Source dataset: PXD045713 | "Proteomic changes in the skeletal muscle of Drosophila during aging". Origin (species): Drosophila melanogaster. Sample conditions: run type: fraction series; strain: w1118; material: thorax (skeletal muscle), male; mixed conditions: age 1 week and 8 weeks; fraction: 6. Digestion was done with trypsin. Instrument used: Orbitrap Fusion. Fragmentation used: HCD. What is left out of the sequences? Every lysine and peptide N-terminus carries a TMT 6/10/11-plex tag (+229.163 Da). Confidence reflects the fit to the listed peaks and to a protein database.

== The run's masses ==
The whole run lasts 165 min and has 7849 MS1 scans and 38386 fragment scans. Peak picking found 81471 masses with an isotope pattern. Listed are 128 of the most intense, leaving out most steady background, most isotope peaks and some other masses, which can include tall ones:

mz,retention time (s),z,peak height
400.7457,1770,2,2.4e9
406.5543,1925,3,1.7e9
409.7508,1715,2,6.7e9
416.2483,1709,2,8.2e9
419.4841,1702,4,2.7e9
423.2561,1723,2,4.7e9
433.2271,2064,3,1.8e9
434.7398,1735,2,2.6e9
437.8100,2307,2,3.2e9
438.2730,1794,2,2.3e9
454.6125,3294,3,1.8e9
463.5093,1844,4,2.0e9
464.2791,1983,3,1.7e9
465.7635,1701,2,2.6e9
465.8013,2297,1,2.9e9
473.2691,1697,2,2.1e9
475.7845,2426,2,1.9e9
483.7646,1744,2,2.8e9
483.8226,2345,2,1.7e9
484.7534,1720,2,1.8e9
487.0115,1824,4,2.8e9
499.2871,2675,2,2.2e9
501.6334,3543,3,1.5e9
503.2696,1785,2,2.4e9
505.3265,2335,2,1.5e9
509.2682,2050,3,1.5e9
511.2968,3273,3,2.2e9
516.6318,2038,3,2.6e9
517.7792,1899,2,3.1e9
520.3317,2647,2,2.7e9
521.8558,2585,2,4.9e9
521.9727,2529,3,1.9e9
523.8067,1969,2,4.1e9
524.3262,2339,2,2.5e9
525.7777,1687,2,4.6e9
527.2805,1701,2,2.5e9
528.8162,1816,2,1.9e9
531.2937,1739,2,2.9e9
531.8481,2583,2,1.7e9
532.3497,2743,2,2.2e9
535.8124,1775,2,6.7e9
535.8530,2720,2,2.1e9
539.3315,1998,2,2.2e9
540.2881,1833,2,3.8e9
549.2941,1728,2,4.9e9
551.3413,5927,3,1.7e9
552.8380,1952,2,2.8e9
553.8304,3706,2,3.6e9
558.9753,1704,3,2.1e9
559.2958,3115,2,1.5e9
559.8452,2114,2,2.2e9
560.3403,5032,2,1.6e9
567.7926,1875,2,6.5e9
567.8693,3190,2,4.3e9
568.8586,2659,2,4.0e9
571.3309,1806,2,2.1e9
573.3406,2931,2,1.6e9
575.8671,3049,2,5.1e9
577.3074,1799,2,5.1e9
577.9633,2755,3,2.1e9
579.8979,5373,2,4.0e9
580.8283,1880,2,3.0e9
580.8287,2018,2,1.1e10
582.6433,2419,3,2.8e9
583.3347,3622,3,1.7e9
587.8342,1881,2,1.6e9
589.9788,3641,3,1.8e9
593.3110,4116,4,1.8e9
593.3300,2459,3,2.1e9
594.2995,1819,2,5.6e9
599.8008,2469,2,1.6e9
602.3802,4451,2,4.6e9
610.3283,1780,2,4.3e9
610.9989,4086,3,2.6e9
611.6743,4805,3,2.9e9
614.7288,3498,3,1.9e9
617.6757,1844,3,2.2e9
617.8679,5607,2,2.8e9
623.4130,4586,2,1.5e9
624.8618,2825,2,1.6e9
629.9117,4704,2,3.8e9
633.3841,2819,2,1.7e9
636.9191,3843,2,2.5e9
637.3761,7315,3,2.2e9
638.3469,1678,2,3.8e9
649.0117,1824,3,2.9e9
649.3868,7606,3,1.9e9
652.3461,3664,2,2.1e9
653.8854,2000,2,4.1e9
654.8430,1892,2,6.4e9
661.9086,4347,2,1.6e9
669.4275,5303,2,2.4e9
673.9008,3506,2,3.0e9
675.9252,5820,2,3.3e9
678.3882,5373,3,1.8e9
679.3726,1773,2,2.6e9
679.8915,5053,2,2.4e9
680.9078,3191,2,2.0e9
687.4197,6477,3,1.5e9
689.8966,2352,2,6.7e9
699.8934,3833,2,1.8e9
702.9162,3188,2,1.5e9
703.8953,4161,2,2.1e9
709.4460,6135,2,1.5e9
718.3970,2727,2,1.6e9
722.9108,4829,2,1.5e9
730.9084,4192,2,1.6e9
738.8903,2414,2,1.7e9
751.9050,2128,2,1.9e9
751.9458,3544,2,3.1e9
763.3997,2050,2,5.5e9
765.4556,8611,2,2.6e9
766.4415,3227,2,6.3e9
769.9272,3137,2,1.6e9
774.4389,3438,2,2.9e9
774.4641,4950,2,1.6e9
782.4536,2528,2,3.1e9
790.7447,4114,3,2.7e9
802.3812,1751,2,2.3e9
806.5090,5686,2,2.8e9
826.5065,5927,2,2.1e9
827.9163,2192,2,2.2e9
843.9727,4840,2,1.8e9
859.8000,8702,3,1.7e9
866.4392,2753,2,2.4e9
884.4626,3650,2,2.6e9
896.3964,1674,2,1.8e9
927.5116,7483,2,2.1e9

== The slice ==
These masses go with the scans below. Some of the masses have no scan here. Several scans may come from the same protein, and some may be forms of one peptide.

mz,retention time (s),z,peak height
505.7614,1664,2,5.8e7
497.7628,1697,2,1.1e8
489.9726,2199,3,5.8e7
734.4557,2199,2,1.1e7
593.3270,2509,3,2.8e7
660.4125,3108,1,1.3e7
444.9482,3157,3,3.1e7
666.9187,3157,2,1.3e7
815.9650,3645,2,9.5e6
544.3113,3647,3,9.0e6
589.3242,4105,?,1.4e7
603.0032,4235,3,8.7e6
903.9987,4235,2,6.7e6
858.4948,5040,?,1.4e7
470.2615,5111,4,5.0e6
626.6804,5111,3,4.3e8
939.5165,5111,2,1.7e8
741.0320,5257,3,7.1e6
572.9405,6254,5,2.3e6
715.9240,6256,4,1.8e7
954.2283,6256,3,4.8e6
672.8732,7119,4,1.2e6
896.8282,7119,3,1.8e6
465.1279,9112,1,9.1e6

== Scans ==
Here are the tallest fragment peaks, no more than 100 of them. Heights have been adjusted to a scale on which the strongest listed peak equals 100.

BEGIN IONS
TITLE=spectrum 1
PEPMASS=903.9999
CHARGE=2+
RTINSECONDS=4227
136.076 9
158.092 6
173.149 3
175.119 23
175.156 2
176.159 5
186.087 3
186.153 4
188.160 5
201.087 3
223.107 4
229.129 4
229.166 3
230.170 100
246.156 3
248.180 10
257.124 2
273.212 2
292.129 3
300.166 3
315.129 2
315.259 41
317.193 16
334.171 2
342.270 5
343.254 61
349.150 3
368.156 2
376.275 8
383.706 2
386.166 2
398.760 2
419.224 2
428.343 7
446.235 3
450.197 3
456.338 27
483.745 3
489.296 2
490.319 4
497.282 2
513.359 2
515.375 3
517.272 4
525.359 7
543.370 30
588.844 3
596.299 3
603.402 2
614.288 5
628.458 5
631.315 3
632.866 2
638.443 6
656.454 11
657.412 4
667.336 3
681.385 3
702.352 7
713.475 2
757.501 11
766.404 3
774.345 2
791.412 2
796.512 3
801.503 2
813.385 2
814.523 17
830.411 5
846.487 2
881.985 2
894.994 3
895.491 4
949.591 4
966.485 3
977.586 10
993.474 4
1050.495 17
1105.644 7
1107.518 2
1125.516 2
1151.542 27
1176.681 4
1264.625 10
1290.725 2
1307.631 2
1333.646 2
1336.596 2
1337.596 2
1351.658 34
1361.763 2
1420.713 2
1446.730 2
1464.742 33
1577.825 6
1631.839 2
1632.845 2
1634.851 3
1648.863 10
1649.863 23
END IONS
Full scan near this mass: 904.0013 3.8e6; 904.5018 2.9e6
First choice: IISITGYQANAEAAR [0.99]
From: Drosophila dodeca-satellite protein 1 (Dp1, Q9U982)
What each peak is:
ion	m/z
whole tag	230.170
b1	343.254
a1	315.259
y13	1351.658
y14	1464.742
b3	543.370
y11	1151.542
b2	456.338
y1	175.119
b6	814.523
y10	1050.495
y3	317.193
b4	656.454
b5	757.501
b7	977.586
y12	1264.625
imm(Y)	136.076
b8	1105.644
b3-H2O	525.359
y7	702.352
a2	428.343
b4-H2O	638.443
y1-NH3	158.092
y6-NH3	614.288
y8	830.411
a4	628.458
y9	993.474
y5	517.272
y2-NH3	229.129
precursor-NH3^2	895.491
a7	949.591
b9	1176.681
y6	631.315
int. AN	186.087
int. TGYQ	450.197
y3-NH3	300.166
int. AE	201.087
b6-H2O	796.512
y2	246.156
y4	446.235
int. GYQ	349.150
a3	515.375
int. YQ	292.129
precursor-H2O^2	894.994
b10	1290.725
int. ANAE	386.166
y14-H2O	1446.730
int. NAE	315.129
int. ANA	257.124
b11	1361.763
y13-H2O	1333.646
y8-NH3	813.385

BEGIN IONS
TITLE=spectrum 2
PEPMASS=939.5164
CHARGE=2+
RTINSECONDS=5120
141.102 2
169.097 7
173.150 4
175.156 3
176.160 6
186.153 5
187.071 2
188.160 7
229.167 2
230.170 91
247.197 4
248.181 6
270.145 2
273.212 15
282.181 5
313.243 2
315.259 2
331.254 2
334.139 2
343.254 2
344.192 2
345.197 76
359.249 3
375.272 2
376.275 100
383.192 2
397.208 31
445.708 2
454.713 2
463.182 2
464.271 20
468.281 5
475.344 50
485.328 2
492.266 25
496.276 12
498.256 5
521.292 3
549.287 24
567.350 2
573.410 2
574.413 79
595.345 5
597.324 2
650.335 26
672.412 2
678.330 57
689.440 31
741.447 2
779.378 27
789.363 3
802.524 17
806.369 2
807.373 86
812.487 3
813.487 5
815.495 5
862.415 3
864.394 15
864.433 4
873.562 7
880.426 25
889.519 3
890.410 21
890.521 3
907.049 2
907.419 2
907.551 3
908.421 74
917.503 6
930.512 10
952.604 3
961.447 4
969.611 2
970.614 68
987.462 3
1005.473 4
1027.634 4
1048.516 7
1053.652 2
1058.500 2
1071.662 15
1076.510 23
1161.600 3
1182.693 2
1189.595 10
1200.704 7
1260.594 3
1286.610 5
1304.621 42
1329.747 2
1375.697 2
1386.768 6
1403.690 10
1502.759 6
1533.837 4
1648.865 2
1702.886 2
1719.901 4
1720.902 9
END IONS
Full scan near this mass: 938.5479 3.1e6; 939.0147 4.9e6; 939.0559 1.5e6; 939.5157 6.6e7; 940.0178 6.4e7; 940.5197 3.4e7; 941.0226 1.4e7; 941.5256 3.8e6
First choice: DFGEETPALDVVK [0.99]
From: Small ribosomal subunit protein eS12 (RpS12, P80455)
What each peak is:
ion	m/z
y1	376.275
whole tag	230.170
b5	807.373
y3	574.413
b1	345.197
b6	908.421
y7	970.614
b4	678.330
y2	475.344
b10	1304.621
y4	689.440
int. PALD	397.208
a5	779.378
a4	650.335
a6	880.426
b2	492.266
b3	549.287
b8	1076.510
b6-H2O	890.410
a2	464.271
y5	802.524
y8	1071.662
int. PALDV	496.276
b11	1403.690
precursor-H2O^2	930.512
b9	1189.595
y6	873.562
y9	1200.704
int. PA	169.097
a8	1048.516
y11	1386.768
b12	1502.759
int. PAL	282.181
b10-H2O	1286.610
int. PALDVV	595.345
y12	1533.837
b7	1005.473
a9	1161.600
b5-H2O	789.363
y1-NH3	359.249
y7-H2O	952.604
b7-H2O	987.462
a3	521.292
y9-H2O	1182.693
b8-H2O	1058.500
y4-NH3	672.412
y10	1329.747
int. TPA	270.145
int. FGE	334.139
int. FGEE	463.182
int. PA-CO	141.102
a11	1375.697
y8-H2O	1053.652
int. GE	187.071

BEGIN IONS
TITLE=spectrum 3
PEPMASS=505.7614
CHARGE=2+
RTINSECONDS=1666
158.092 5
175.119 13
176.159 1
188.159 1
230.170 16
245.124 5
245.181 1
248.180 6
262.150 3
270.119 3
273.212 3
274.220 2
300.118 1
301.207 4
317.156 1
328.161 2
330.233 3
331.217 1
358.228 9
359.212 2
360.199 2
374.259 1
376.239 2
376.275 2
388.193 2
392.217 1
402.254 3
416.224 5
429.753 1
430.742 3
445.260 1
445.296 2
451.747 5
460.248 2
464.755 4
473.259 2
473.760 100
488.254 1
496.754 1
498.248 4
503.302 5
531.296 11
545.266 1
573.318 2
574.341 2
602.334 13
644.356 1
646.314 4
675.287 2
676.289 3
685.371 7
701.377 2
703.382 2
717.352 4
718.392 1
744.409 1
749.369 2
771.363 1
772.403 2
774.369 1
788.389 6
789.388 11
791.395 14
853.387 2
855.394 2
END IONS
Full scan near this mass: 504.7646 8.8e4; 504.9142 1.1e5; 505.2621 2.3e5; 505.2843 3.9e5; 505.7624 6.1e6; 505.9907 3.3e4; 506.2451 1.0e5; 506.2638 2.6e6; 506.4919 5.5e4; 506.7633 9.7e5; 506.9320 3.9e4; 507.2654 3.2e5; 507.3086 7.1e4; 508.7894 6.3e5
First choice: ATEAM(ox)SR [0.99]
From: Junctophilin (jp, Q966S5)
What each peak is:
ion	m/z
precursor-CH4SO^2	473.760
whole tag	230.170
y1	175.119
b4	602.334
b3	531.296
b5-CH4SO	685.371
y1-NH3	158.092
y4-CH4SO	416.224
y2-NH3	245.124
a3	503.302
b1	301.207
y6-CH4SO	646.314
y2	262.150
b2	402.254
a1	273.212
a4	574.341
b6-CH4SO	772.403
b5	749.369
a2	374.259
precursor-H2O^2	496.754
y5-CH4SO	545.266

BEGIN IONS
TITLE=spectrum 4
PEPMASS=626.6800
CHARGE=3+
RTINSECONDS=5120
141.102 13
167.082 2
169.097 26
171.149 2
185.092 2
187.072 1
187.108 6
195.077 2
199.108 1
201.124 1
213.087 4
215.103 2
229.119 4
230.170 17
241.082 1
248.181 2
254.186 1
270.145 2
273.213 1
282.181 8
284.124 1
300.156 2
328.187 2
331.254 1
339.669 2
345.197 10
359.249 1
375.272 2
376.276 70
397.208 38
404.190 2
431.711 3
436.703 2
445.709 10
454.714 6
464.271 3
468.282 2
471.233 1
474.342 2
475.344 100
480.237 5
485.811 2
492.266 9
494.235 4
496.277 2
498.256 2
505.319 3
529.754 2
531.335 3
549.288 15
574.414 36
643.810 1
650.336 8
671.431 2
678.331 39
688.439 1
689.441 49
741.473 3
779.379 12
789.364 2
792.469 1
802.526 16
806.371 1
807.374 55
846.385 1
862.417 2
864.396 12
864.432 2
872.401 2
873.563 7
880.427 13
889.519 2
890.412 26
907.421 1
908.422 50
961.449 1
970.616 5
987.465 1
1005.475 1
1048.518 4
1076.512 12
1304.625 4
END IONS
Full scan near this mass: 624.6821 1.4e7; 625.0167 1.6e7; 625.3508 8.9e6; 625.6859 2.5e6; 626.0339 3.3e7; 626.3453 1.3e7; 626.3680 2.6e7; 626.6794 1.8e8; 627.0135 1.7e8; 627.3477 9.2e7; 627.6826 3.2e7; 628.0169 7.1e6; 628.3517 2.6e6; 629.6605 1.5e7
Same neutral mass as scan 2, at another charge and at about the same time. Shared peaks include that scan's b10, y1, y2, y3, y4, y5, y6 and y7.
First choice: DFGEETPALDVVK [0.99]
From: Small ribosomal subunit protein eS12 (RpS12, P80455)
What each peak is:
ion	m/z
y2	475.344
y1	376.276
b5	807.374
b6	908.422
y4	689.441
b4	678.331
int. PALD	397.208
y3	574.414
b6-H2O	890.412
int. PA	169.097
whole tag	230.170
y5	802.526
b3	549.288
int. PA-CO	141.102
a6	880.427
b8	1076.512
a5	779.379
b1	345.197
b2	492.266
int. PAL	282.181
a4	650.336
y6	873.563
int. DV-CO	187.108
y7	970.616
a8	1048.518
b10	1304.625
int. LD	229.119
a2	464.271
int. TPA	270.145
int. PALDV	496.277
int. ALD	300.156
y7^2	485.811
b5-H2O	789.364
int. DV	215.103
int. LDV	328.187
y4-H2O	671.431
int. TP	199.108
b7	1005.475
int. LD-CO	201.124
y1-NH3	359.249
int. GE	187.072
b7-H2O	987.465

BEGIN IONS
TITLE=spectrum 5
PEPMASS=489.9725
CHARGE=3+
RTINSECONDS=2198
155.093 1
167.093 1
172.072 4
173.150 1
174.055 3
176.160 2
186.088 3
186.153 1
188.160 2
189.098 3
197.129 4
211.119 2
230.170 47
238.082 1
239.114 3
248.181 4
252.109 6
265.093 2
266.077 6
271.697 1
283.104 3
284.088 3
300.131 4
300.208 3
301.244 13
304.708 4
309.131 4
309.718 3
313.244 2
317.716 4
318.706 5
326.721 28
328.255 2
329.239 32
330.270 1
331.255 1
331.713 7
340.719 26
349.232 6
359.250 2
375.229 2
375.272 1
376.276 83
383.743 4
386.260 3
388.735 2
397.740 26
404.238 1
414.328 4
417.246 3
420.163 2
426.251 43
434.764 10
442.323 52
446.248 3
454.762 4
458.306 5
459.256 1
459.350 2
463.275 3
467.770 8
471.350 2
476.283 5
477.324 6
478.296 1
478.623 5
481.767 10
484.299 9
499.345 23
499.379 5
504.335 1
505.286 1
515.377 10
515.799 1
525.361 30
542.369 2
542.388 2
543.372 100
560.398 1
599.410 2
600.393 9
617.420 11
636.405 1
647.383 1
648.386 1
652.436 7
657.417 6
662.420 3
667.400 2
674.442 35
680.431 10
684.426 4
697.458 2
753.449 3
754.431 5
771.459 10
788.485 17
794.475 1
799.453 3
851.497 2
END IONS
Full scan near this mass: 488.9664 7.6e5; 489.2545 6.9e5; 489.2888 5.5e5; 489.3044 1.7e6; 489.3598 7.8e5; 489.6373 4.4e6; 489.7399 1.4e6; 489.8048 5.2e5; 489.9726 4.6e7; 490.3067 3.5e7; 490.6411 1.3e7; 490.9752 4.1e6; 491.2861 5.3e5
First choice: VLTHNGQLK [0.99]
From: GH09623p (Dmel\CG6330, Q9VBA0)
What each peak is:
ion	m/z
b3	543.372
y1	376.276
b2	442.323
whole tag	230.170
b6^2	426.251
y4	674.442
b1	329.239
b3-H2O	525.361
b5^2	397.740
b4^2	340.719
y5	788.485
a1	301.244
y3	617.420
a3	515.377
b4	680.431
b7-NH3^2	481.767
y5-NH3	771.459
precursor-NH3^3	484.299
y3-NH3	600.393
b4-H2O^2	331.713
a4	652.436
int. HN	252.109
y4-NH3	657.417
y6-NH3^2	454.762
a2	414.328
int. NG	172.072
int. NGQ	300.131
int. HNG	309.131
b6-H2O^2	417.246
y6^2	463.275
int. GQ	186.088
int. TH	239.114
b4-H2O	662.420
int. TH-CO	211.119
b5-H2O^2	388.735
y2-H2O	471.350
y1-NH3	359.250
y3-H2O	599.410
b6	851.497
b5	794.475
y7-NH3^2	505.286

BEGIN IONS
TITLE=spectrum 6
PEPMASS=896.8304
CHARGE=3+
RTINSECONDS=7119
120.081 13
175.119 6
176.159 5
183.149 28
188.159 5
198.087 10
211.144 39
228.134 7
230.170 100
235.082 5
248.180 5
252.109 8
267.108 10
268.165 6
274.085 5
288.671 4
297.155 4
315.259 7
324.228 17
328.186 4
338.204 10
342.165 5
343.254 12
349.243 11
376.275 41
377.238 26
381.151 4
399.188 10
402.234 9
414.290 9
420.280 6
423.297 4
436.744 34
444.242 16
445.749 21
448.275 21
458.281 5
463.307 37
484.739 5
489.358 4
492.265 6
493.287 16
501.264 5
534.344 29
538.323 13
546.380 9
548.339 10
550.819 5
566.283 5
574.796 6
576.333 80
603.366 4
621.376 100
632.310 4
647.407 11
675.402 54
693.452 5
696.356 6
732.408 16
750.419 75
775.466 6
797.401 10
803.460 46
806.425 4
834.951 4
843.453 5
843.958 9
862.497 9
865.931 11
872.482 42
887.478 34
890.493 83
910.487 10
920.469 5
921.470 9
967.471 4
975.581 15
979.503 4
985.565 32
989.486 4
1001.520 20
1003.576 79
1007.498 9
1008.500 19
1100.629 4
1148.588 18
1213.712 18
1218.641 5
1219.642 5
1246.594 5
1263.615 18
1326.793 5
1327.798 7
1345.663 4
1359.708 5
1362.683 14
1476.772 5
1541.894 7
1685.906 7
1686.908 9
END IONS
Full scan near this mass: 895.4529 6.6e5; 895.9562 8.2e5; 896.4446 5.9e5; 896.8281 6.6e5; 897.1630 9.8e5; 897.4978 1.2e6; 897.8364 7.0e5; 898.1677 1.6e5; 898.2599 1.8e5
First choice: FAQVQSLPLIVDFNHESASK [0.99]
From: Protein disulfide-isomerase (Pdi, P54399)
What each peak is:
ion	m/z
whole tag	230.170
y4	621.376
b6	890.493
b3	576.333
b7	1003.576
y5	750.419
b4	675.402
b5	803.460
b6-H2O	872.482
y1	376.275
int. LP	211.144
y2	463.307
y6	887.478
b7-H2O	985.565
y3	534.344
int. LP-CO	183.149
b1	377.238
b2	448.275
y7	1001.520
b9	1213.712
y8	1148.588
y9	1263.615
int. LPL	324.228
y5-H2O	732.408
y6^2	444.242
a7	975.581
y10	1362.683
imm(F)	120.081
int. PLIVD	538.323
a1	349.243
a4	647.407
int. HE	267.108
a3	548.339
a6	862.497
y13^2 iso1	843.958
y13 iso1	1686.908
int. NH	252.109
int. QV	228.134
b10 iso1	1327.798
y13	1685.906
a5	775.466
a2	420.280
y8^2	574.796
y13^2	843.453
b10	1326.793
y9-NH3	1246.594
y7^2	501.264
y8-NH3^2	566.283
y10-NH3	1345.663
y4-H2O	603.366
y9^2	632.310
int. PLIV	423.297
b8	1100.629
int. IVD	328.186
int. NHE	381.151

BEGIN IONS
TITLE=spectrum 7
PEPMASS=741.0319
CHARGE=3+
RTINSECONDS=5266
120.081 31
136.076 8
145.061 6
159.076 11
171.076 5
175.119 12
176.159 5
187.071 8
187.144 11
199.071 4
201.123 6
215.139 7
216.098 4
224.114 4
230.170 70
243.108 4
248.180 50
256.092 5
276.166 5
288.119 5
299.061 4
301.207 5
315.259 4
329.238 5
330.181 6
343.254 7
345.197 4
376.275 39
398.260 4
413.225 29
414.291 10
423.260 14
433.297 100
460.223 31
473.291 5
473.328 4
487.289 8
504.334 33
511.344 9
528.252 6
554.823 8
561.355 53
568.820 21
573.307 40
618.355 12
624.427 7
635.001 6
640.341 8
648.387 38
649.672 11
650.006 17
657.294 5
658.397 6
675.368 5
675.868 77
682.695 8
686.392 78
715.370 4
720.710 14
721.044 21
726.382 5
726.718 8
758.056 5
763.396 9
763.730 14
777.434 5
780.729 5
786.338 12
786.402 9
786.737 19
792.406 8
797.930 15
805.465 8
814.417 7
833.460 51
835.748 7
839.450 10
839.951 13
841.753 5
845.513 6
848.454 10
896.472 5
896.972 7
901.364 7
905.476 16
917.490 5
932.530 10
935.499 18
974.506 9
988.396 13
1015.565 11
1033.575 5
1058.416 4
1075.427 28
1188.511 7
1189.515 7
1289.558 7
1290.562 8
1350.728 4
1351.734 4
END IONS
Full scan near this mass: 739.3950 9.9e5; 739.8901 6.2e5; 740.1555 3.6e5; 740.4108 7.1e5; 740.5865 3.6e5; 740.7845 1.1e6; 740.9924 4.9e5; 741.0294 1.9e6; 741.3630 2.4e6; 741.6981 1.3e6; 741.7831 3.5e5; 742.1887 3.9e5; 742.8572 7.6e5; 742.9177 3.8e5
First choice: DDILFVTISSDEEDHTR [0.99]
From: Protein disulfide-isomerase (Pdi, P54399)
What each peak is:
ion	m/z
b4	686.392
whole tag	230.170
b5	833.460
b3	573.307
imm(F)	120.081
b2	460.223
y3	413.225
y9	1075.427
y8	988.396
y1	175.119
y6	786.338
b7-H2O	1015.565
b6	932.530
y11 iso1	1290.562
a5	805.465
y10 iso1	1189.515
y11	1289.558
y10	1188.511
y7	901.364
y4	528.252
a4	658.397
y5	657.294
b7	1033.575
y2	276.166
b1	345.197

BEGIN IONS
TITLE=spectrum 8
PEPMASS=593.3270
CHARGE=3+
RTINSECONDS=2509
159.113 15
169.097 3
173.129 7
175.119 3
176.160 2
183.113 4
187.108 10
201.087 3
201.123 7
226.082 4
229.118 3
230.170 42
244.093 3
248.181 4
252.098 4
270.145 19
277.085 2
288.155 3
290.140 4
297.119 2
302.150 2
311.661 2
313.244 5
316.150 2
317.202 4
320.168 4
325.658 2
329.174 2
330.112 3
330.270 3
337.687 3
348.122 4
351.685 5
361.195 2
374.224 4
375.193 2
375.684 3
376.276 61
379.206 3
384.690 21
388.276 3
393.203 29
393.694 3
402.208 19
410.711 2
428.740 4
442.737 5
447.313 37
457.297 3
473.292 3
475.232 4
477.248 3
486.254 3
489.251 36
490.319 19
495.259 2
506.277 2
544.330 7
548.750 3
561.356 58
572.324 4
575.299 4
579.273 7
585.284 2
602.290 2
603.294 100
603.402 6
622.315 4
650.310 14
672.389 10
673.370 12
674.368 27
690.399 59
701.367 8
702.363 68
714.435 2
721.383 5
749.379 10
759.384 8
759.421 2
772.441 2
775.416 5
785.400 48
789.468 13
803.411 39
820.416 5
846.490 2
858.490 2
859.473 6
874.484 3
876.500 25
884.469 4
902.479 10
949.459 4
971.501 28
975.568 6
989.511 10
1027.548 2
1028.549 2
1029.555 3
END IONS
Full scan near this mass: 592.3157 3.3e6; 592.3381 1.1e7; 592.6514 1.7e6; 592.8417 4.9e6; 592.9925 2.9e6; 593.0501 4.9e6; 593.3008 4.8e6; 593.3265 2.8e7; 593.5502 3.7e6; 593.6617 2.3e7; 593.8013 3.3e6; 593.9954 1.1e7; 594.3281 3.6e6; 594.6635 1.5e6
First choice: SGDNVTVSVENAK [0.99]
From: Dihydrolipoyl dehydrogenase (Dld, Q9VVL7)
What each peak is:
ion	m/z
b4	603.294
b5	702.363
y1	376.276
y4	690.399
y3	561.356
b6-H2O	785.400
whole tag	230.170
b6	803.411
y2	447.313
b3	489.251
b8-H2O	971.501
a5	674.368
y6	876.500
int. TVS-H2O	270.145
int. VS-CO	159.113
y5	789.468
y4-NH3	673.370
y4-H2O	672.389
b7	902.479
b8	989.511
int. VS	187.108
int. VT-CO	173.129
y3-NH3	544.330
int. VT	201.123
y6-NH3	859.473
y7	975.568
a6	775.416
b7-H2O	884.469
b1	317.202
int. EN-H2O	226.082
a4	575.299
int. VT-H2O	183.113
b2	374.224
int. EN	244.093
a7	874.484
int. VE	229.118
int. TVS	288.155
int. VS-H2O	169.097
y5-NH3	772.441
y6-H2O	858.490
b4-H2O	585.284
int. SVE	316.150

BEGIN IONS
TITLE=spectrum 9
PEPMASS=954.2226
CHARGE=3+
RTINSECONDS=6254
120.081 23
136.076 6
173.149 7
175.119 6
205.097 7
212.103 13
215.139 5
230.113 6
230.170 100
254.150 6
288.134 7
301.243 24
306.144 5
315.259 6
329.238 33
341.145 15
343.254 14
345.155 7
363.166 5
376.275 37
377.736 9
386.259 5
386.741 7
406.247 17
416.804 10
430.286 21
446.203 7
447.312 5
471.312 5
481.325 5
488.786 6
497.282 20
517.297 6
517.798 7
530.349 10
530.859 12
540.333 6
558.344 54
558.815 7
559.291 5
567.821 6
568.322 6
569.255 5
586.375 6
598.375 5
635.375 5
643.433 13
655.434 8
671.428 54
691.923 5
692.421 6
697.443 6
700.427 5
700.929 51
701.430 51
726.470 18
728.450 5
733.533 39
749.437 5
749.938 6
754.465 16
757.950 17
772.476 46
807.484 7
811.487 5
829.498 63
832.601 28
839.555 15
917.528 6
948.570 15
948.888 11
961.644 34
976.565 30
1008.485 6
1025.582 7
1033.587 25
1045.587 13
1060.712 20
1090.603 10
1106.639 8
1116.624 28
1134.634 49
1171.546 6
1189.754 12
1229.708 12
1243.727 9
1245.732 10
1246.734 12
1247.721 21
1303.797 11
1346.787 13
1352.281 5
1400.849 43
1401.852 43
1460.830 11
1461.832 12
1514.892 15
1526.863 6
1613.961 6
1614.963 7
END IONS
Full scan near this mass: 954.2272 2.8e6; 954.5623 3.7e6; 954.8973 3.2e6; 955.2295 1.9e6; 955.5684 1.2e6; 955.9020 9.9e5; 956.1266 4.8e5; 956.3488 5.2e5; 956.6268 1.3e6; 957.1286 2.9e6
First choice: VTQLTGFGTIVNPNEVEVKK [0.90]
From: Dihydrolipoyl dehydrogenase (Dld, Q9VVL7)
What each peak is:
ion	m/z
whole tag	230.170
b6	829.498
b4	671.428
b3	558.344
y8^2 iso1	701.430
y8^2	700.929
b9	1134.634
b5	772.476
y8 iso1	1401.852
y8	1400.849
y2	733.533
y1	376.275
y4	961.644
b1	329.238
b7	976.565
b9-H2O	1116.624
y3	832.601
b8	1033.587
a1	301.243
imm(F)	120.081
b2	430.286
b10	1247.721
y5	1060.712
y9^2	757.950
b5-H2O	754.465
int. PNE	341.145
y9	1514.892
a7	948.570
int. NP	212.103
a4	643.433
b11	1346.787
b12 iso1	1461.832
b10-H2O	1229.708
y6	1189.754
y5^2	530.859
b12	1460.830
y7	1303.797
a3	530.349
y3^2	416.804
a9	1106.639
y10^2	807.484
y10 iso1	1614.963
int. TGF-H2O	288.134
int. GF	205.097
y6-H2O^2	586.375
b3-H2O	540.333
y10	1613.961
int. TQ	230.113
y9-NH3^2 iso1	749.938
y8-NH3^2	692.421
b6-H2O	811.487
y4^2	481.325
y8-H2O^2	691.923
int. PNEVE	569.255
int. TGFG	363.166
int. LT	215.139
y9-NH3^2	749.437
int. TGF	306.144

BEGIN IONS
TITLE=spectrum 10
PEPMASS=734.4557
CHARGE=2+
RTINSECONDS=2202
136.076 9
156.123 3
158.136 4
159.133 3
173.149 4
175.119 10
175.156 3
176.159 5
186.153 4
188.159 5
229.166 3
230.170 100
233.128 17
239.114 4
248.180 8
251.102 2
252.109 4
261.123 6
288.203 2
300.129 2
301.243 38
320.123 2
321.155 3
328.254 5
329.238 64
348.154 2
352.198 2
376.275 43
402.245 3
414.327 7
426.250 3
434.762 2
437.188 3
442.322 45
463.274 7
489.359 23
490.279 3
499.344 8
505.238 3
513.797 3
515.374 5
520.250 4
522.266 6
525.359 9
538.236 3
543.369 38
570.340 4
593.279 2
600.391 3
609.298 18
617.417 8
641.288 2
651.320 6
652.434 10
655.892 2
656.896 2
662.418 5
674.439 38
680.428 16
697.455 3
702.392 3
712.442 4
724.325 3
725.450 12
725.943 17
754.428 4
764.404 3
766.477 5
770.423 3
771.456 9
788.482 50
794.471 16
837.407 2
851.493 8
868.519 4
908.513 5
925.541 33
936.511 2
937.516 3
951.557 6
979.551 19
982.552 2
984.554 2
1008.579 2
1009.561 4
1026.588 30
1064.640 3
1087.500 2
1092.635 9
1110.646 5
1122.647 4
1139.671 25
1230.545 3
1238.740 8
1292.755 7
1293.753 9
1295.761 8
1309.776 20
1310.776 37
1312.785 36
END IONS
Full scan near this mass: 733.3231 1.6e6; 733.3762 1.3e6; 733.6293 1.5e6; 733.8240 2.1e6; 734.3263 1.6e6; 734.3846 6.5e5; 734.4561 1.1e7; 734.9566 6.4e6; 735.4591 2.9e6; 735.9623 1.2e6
Same neutral mass as scan 5, at another charge and at about the same time. Shared peaks include scan 5's b5, b6, b6^2, y1, y3, y4, y5 and y6^2.
First choice: VLTHNGQLK [0.99]
From: GH09623p (Dmel\CG6330, Q9VBA0)
What each peak is:
ion	m/z
whole tag	230.170
b1	329.238
y5	788.482
b2	442.322
y1	376.275
b3	543.369
a1	301.243
y4	674.439
y6	925.541
y7	1026.588
y8	1139.671
y2	489.359
b7	979.551
precursor-NH3^2	725.943
b4	680.428
b5	794.471
precursor-H2O^2	725.450
a4	652.434
b8	1092.635
y5-NH3	771.456
b3-H2O	525.359
y3	617.417
b6	851.493
y6^2	463.274
a2	414.327
a7	951.557
a3	515.374
a5	766.477
b4-H2O	662.418
y6-NH3	908.513
y8^2	570.340
int. HN	252.109
int. TH	239.114
y8-NH3	1122.647
y7-NH3	1009.561
y7^2	513.797
int. HNGQ	437.188
a8	1064.640
b7^2	490.279
b6^2	426.250
y3-NH3	600.391
int. LTH	352.198
int. NGQ	300.129
y7-H2O	1008.579

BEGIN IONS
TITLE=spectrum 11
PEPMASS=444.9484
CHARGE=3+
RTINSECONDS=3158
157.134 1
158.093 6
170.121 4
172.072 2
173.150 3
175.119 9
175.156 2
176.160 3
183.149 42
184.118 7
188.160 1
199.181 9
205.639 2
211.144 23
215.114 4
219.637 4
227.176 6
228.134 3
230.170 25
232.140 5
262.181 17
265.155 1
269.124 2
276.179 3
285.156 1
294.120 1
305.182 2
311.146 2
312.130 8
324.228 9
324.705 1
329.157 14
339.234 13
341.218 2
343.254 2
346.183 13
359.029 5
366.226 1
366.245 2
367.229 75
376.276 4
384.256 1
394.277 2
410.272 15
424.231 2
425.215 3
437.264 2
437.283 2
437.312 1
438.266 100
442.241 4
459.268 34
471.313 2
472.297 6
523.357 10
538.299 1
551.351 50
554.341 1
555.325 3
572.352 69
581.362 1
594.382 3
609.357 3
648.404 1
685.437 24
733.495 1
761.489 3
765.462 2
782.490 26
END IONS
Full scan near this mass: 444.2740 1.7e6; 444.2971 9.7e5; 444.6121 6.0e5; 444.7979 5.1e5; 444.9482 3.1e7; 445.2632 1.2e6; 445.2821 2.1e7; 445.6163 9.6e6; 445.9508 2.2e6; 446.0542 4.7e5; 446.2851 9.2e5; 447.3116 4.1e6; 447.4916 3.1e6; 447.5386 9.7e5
First choice: HAIPIIINGR [0.99]
From: ATP-dependent RNA helicase bel (bel, Q9VHP0)
What each peak is:
ion	m/z
b2	438.266
b1	367.229
y5	572.352
b3	551.351
int. IP-CO	183.149
y4	459.268
y7	782.490
whole tag	230.170
y6	685.437
int. IP	211.144
a2	410.272
y3-NH3	329.157
a1	339.234
y3	346.183
a3	523.357
y1	175.119
int. IPI	324.228
int. II-CO	199.181
b1^2	184.118
y1-NH3	158.093
int. II	227.176
y2	232.140
y4-NH3	442.241
y2-NH3	215.114
b2^2	219.637
y5-NH3	555.325
int. IN	228.134
b3^2	276.179
b5	761.489
int. IIN	341.218
y7-NH3	765.462
int. NG	172.072
b4	648.404
int. ING	285.156
int. IPII	437.312
a5	733.495
b4^2	324.705

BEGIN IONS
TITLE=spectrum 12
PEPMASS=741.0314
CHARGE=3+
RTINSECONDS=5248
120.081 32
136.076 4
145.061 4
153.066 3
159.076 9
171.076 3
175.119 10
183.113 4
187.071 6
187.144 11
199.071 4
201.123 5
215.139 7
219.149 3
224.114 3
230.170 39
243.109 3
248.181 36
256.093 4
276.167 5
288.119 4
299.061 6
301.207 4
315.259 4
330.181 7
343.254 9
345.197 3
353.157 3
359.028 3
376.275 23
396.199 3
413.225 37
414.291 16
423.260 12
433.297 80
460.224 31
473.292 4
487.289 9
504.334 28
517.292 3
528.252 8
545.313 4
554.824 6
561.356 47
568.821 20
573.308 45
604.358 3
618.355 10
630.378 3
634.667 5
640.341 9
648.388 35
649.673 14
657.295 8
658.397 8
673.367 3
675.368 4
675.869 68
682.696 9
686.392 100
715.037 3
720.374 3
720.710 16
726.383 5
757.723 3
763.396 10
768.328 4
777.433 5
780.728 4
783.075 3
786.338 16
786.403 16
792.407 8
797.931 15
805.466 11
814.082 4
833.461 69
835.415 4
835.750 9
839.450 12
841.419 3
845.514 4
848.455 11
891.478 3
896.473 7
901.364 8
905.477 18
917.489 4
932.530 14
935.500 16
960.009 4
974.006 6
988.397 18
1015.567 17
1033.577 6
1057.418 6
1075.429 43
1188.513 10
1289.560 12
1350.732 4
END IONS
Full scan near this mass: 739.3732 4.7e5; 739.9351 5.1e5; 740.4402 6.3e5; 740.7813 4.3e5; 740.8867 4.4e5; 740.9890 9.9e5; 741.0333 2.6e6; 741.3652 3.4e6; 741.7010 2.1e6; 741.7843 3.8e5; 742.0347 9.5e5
The same precursor as scan 7 and at about the same time. Shared peaks include scan 7's y4, y5, y6, y7, y8, y9, y10 and y11.
First choice: DDILFVTISSDEEDHTR [0.99]
From: Protein disulfide-isomerase (Pdi, P54399)
What each peak is:
ion	m/z
b4	686.392
b5	833.461
b3	573.308
y9	1075.429
whole tag	230.170
y3	413.225
imm(F)	120.081
b2	460.224
y8	988.397
b7-H2O	1015.567
y6	786.338
b6	932.530
y11	1289.560
a5	805.466
y10	1188.513
y1	175.119
y5	657.295
y7	901.364
y4	528.252
a4	658.397
y9-H2O	1057.418
b7	1033.577
y2	276.167
y6-H2O	768.328
a3	545.313
b1	345.197
y3-NH3	396.199

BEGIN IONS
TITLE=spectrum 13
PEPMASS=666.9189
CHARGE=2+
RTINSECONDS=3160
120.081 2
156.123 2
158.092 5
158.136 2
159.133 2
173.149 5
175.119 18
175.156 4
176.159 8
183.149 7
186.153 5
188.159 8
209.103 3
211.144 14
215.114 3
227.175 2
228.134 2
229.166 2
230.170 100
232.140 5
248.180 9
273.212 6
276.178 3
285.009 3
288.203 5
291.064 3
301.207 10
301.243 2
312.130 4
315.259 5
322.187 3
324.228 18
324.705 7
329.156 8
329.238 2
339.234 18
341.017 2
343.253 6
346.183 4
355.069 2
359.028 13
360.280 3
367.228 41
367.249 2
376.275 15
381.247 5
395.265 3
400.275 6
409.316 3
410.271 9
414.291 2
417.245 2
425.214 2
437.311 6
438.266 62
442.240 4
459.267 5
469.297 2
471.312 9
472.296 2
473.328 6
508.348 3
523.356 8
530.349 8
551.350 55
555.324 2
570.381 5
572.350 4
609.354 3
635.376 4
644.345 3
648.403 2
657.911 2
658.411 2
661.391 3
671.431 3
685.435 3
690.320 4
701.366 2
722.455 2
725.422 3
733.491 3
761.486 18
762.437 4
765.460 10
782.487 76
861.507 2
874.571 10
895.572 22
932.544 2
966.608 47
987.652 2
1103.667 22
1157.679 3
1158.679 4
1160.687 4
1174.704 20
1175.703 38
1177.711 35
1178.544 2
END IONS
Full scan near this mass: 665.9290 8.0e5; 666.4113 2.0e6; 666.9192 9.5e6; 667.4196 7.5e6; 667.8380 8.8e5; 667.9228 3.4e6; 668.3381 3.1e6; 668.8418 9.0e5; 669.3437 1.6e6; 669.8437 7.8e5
The same neutral mass as scan 11, at another charge and at about the same time. The peaks in common include that scan's b5, y1, y2, y3, y4, y5, y6 and y7.
First choice: HAIPIIINGR [0.99]
From: ATP-dependent RNA helicase bel (bel, Q9VHP0)
What each peak is:
ion	m/z
whole tag	230.170
y7	782.487
b2	438.266
b3	551.350
y9	966.608
b1	367.228
y8	895.572
b5	761.486
y1	175.119
a1	339.234
int. IPI	324.228
int. IP	211.144
y7-NH3	765.460
b6	874.571
a2	410.271
a3	523.356
y3-NH3	329.156
int. IP-CO	183.149
int. IPII	437.311
y4	459.267
y1-NH3	158.092
y2	232.140
b5^2	381.247
y3	346.183
y5	572.350
y4-NH3	442.240
a5	733.491
y6	685.435
int. AIPI	395.265
y2-NH3	215.114
precursor-NH3^2	658.411
b4	648.403
int. IN	228.134
b7	987.652
precursor-H2O^2	657.911
y5-NH3	555.324
int. II	227.175

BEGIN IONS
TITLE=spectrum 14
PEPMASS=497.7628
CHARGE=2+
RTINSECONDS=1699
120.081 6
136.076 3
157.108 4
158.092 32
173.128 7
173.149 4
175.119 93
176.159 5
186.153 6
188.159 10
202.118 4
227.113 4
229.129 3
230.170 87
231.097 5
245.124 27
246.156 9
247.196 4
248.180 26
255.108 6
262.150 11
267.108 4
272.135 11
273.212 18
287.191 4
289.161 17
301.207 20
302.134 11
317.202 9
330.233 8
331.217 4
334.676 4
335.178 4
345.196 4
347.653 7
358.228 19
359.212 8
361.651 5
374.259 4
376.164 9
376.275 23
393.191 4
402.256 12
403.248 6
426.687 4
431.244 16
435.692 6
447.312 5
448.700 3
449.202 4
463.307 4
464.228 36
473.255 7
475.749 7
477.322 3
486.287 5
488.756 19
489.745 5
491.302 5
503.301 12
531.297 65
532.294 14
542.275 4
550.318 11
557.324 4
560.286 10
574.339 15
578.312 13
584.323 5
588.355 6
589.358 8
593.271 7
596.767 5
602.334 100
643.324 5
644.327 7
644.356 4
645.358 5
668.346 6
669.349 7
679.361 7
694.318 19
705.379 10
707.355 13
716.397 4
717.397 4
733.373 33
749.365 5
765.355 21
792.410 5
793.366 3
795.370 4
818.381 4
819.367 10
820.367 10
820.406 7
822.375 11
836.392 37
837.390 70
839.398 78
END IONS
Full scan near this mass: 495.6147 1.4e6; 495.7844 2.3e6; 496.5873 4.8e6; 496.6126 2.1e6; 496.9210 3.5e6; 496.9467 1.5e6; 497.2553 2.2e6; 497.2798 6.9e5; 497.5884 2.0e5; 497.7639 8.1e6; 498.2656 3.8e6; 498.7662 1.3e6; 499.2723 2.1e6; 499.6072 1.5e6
Relative to scan 3, the neutral mass is about 16.00 Da lighter. The peaks in common include scan 3's b1, b2, b3, b4, y1 and y2. Moved by the same mass: scan 3's b5 to 733.373.
First choice: ATEAMSR [0.99]
From: Junctophilin (jp, Q966S5)
What each peak is:
ion	m/z
b4	602.334
y1	175.119
whole tag	230.170
b3	531.297
y4	464.228
b5	733.373
y1-NH3	158.092
y2-NH3	245.124
b1	301.207
y6	694.318
precursor-H2O^2	488.756
a1	273.212
a4	574.339
b2	402.256
a3	503.301
y2	262.150
int. TEA	302.134
a5	705.379
y3-NH3	376.164
b6	820.406
y5	593.271
a6	792.410
b4-H2O	584.323
y3	393.191
a2	374.259
y1-H2O	157.108

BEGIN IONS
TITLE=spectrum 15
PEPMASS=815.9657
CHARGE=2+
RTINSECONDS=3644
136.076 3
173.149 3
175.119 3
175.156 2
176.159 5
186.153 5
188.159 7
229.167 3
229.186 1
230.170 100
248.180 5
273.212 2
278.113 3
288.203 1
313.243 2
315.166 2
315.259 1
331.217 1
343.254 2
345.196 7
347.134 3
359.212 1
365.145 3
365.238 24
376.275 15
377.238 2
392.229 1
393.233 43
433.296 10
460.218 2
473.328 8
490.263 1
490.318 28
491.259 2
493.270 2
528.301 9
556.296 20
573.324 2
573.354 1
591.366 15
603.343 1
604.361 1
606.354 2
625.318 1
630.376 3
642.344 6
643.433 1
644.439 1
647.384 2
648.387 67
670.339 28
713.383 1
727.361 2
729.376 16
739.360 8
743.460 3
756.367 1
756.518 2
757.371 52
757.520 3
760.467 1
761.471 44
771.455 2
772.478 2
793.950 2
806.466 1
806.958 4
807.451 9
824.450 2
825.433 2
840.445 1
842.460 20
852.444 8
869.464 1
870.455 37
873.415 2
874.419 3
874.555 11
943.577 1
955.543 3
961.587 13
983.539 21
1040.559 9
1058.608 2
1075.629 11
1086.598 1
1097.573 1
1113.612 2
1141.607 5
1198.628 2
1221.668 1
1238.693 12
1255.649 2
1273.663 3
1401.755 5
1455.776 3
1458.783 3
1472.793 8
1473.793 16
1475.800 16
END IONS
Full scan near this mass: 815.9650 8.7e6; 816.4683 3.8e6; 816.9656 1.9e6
First choice: YYNSIIGTGGK [0.99]
From: Drosophila dodeca-satellite protein 1 (Dp1, Q9U982)
What each peak is:
ion	m/z
whole tag	230.170
y5	648.387
b4	757.371
y6	761.471
b1	393.233
b5	870.455
b3	670.339
y3	490.318
a1	365.238
b6	983.539
b2	556.296
a5	842.460
a4	729.376
y4	591.366
y1	376.275
y8	961.587
y10	1238.693
y7	874.555
y9	1075.629
y2	433.296
a2	528.301
b7	1040.559
precursor-NH3^2	807.451
b5-H2O	852.444
b4-H2O	739.360
a3	642.344
b8	1141.607
precursor-H2O^2	806.958
a6	955.543
int. YNS-H2O	347.134
y6-H2O	743.460
int. YNS	365.145
y5-H2O	630.376
imm(Y)	136.076
int. YN	278.113
b10	1255.649
int. NSI	315.166
a8	1113.612
b9	1198.628
y9-NH3	1058.608
y4-H2O	573.354
y8-H2O	943.577
y10-NH3	1221.668

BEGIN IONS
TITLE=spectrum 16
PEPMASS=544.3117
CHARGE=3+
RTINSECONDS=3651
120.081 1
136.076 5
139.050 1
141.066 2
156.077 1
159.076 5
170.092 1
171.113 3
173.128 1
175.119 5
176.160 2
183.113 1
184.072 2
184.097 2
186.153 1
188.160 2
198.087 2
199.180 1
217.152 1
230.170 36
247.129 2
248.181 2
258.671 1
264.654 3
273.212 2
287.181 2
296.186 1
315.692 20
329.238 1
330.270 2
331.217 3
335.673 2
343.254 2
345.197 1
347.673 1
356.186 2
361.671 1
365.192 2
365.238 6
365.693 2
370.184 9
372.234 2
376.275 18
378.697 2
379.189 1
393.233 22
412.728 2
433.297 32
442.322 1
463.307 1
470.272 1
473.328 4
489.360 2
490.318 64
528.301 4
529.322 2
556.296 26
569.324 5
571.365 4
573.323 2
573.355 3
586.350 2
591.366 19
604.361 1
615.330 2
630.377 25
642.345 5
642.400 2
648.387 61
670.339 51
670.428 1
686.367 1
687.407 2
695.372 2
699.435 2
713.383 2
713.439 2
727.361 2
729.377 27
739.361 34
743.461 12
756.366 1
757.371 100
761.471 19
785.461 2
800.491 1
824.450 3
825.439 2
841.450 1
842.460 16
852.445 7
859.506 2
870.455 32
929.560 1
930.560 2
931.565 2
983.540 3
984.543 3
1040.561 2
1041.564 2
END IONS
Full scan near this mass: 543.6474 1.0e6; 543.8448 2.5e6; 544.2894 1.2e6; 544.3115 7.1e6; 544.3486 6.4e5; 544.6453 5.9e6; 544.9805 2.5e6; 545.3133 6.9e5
Same neutral mass as scan 15, in a different charge state and at about the same time. Shared peaks include scan 15's b6, b7, y1, y2, y3, y4, y5 and y6.
First choice: YYNSIIGTGGK [0.99]
From: Drosophila dodeca-satellite protein 1 (Dp1, Q9U982)
What each peak is:
ion	m/z
b4	757.371
y3	490.318
y5	648.387
b3	670.339
whole tag	230.170
b4-H2O	739.361
y2	433.297
b5	870.455
a4	729.377
b2	556.296
y5-H2O	630.377
b1	393.233
y5-H2O^2	315.692
y6	761.471
y4	591.366
y1	376.275
a5	842.460
y6-H2O	743.461
b5-H2O	852.445
a1	365.238
a3	642.345
int. GT	159.076
imm(Y)	136.076
a2	528.301
int. IG	171.113
y4-H2O	573.355
b6	983.540
int. GT-H2O	141.066
y4-H2O^2	287.181
y6-H2O^2	372.234
b7 iso1	1041.564
b7	1040.561
y4^2	296.186
y2^2	217.152

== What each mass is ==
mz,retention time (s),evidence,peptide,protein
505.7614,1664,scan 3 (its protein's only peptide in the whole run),ATEAM(ox)SR,Junctophilin (Q966S5) (rests on one peptide)
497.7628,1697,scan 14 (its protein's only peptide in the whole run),ATEAMSR,Junctophilin (Q966S5) (rests on one peptide)
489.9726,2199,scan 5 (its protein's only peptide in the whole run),VLTHNGQLK,GH09623p (Q9VBA0) (rests on one peptide)
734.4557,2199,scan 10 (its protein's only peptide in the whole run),VLTHNGQLK,GH09623p (Q9VBA0) (rests on one peptide)
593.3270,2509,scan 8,SGDNVTVSVENAK,Dld
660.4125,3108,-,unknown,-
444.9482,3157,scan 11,HAIPIIINGR,bel
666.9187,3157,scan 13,HAIPIIINGR,bel
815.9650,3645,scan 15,YYNSIIGTGGK,Dp1
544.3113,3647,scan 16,YYNSIIGTGGK,Dp1
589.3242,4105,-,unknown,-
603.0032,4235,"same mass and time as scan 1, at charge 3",IISITGYQANAEAAR,Dp1
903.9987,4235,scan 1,IISITGYQANAEAAR,Dp1
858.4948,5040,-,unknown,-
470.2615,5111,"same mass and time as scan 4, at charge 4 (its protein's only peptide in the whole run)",DFGEETPALDVVK,RpS12 (rests on one peptide)
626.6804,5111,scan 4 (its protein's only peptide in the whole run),DFGEETPALDVVK,RpS12 (rests on one peptide)
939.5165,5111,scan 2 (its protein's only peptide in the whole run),DFGEETPALDVVK,RpS12 (rests on one peptide)
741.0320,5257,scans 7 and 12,DDILFVTISSDEEDHTR,Pdi
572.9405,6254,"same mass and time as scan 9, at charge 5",VTQLTGFGTIVNPNEVEVKK,Dld
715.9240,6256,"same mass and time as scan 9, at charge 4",VTQLTGFGTIVNPNEVEVKK,Dld
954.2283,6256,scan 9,VTQLTGFGTIVNPNEVEVKK,Dld
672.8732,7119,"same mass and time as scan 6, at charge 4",FAQVQSLPLIVDFNHESASK,Pdi
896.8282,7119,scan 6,FAQVQSLPLIVDFNHESASK,Pdi
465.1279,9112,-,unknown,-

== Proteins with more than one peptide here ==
- Scans 1, 15 and 16: 2 peptides of Drosophila dodeca-satellite protein 1 (Dp1, Q9U982). These scans cover residues 679-689 and 1119-1133 of its 1301 residues.
- Scans 6, 7 and 12: 2 peptides of Protein disulfide-isomerase (Pdi, P54399). These scans cover residues 228-247 and 284-300 of its 496 residues.
- Scans 8 and 9: 2 peptides of Dihydrolipoyl dehydrogenase (Dld, Q9VVL7). These scans cover residues 143-162 and 280-292 of its 504 residues.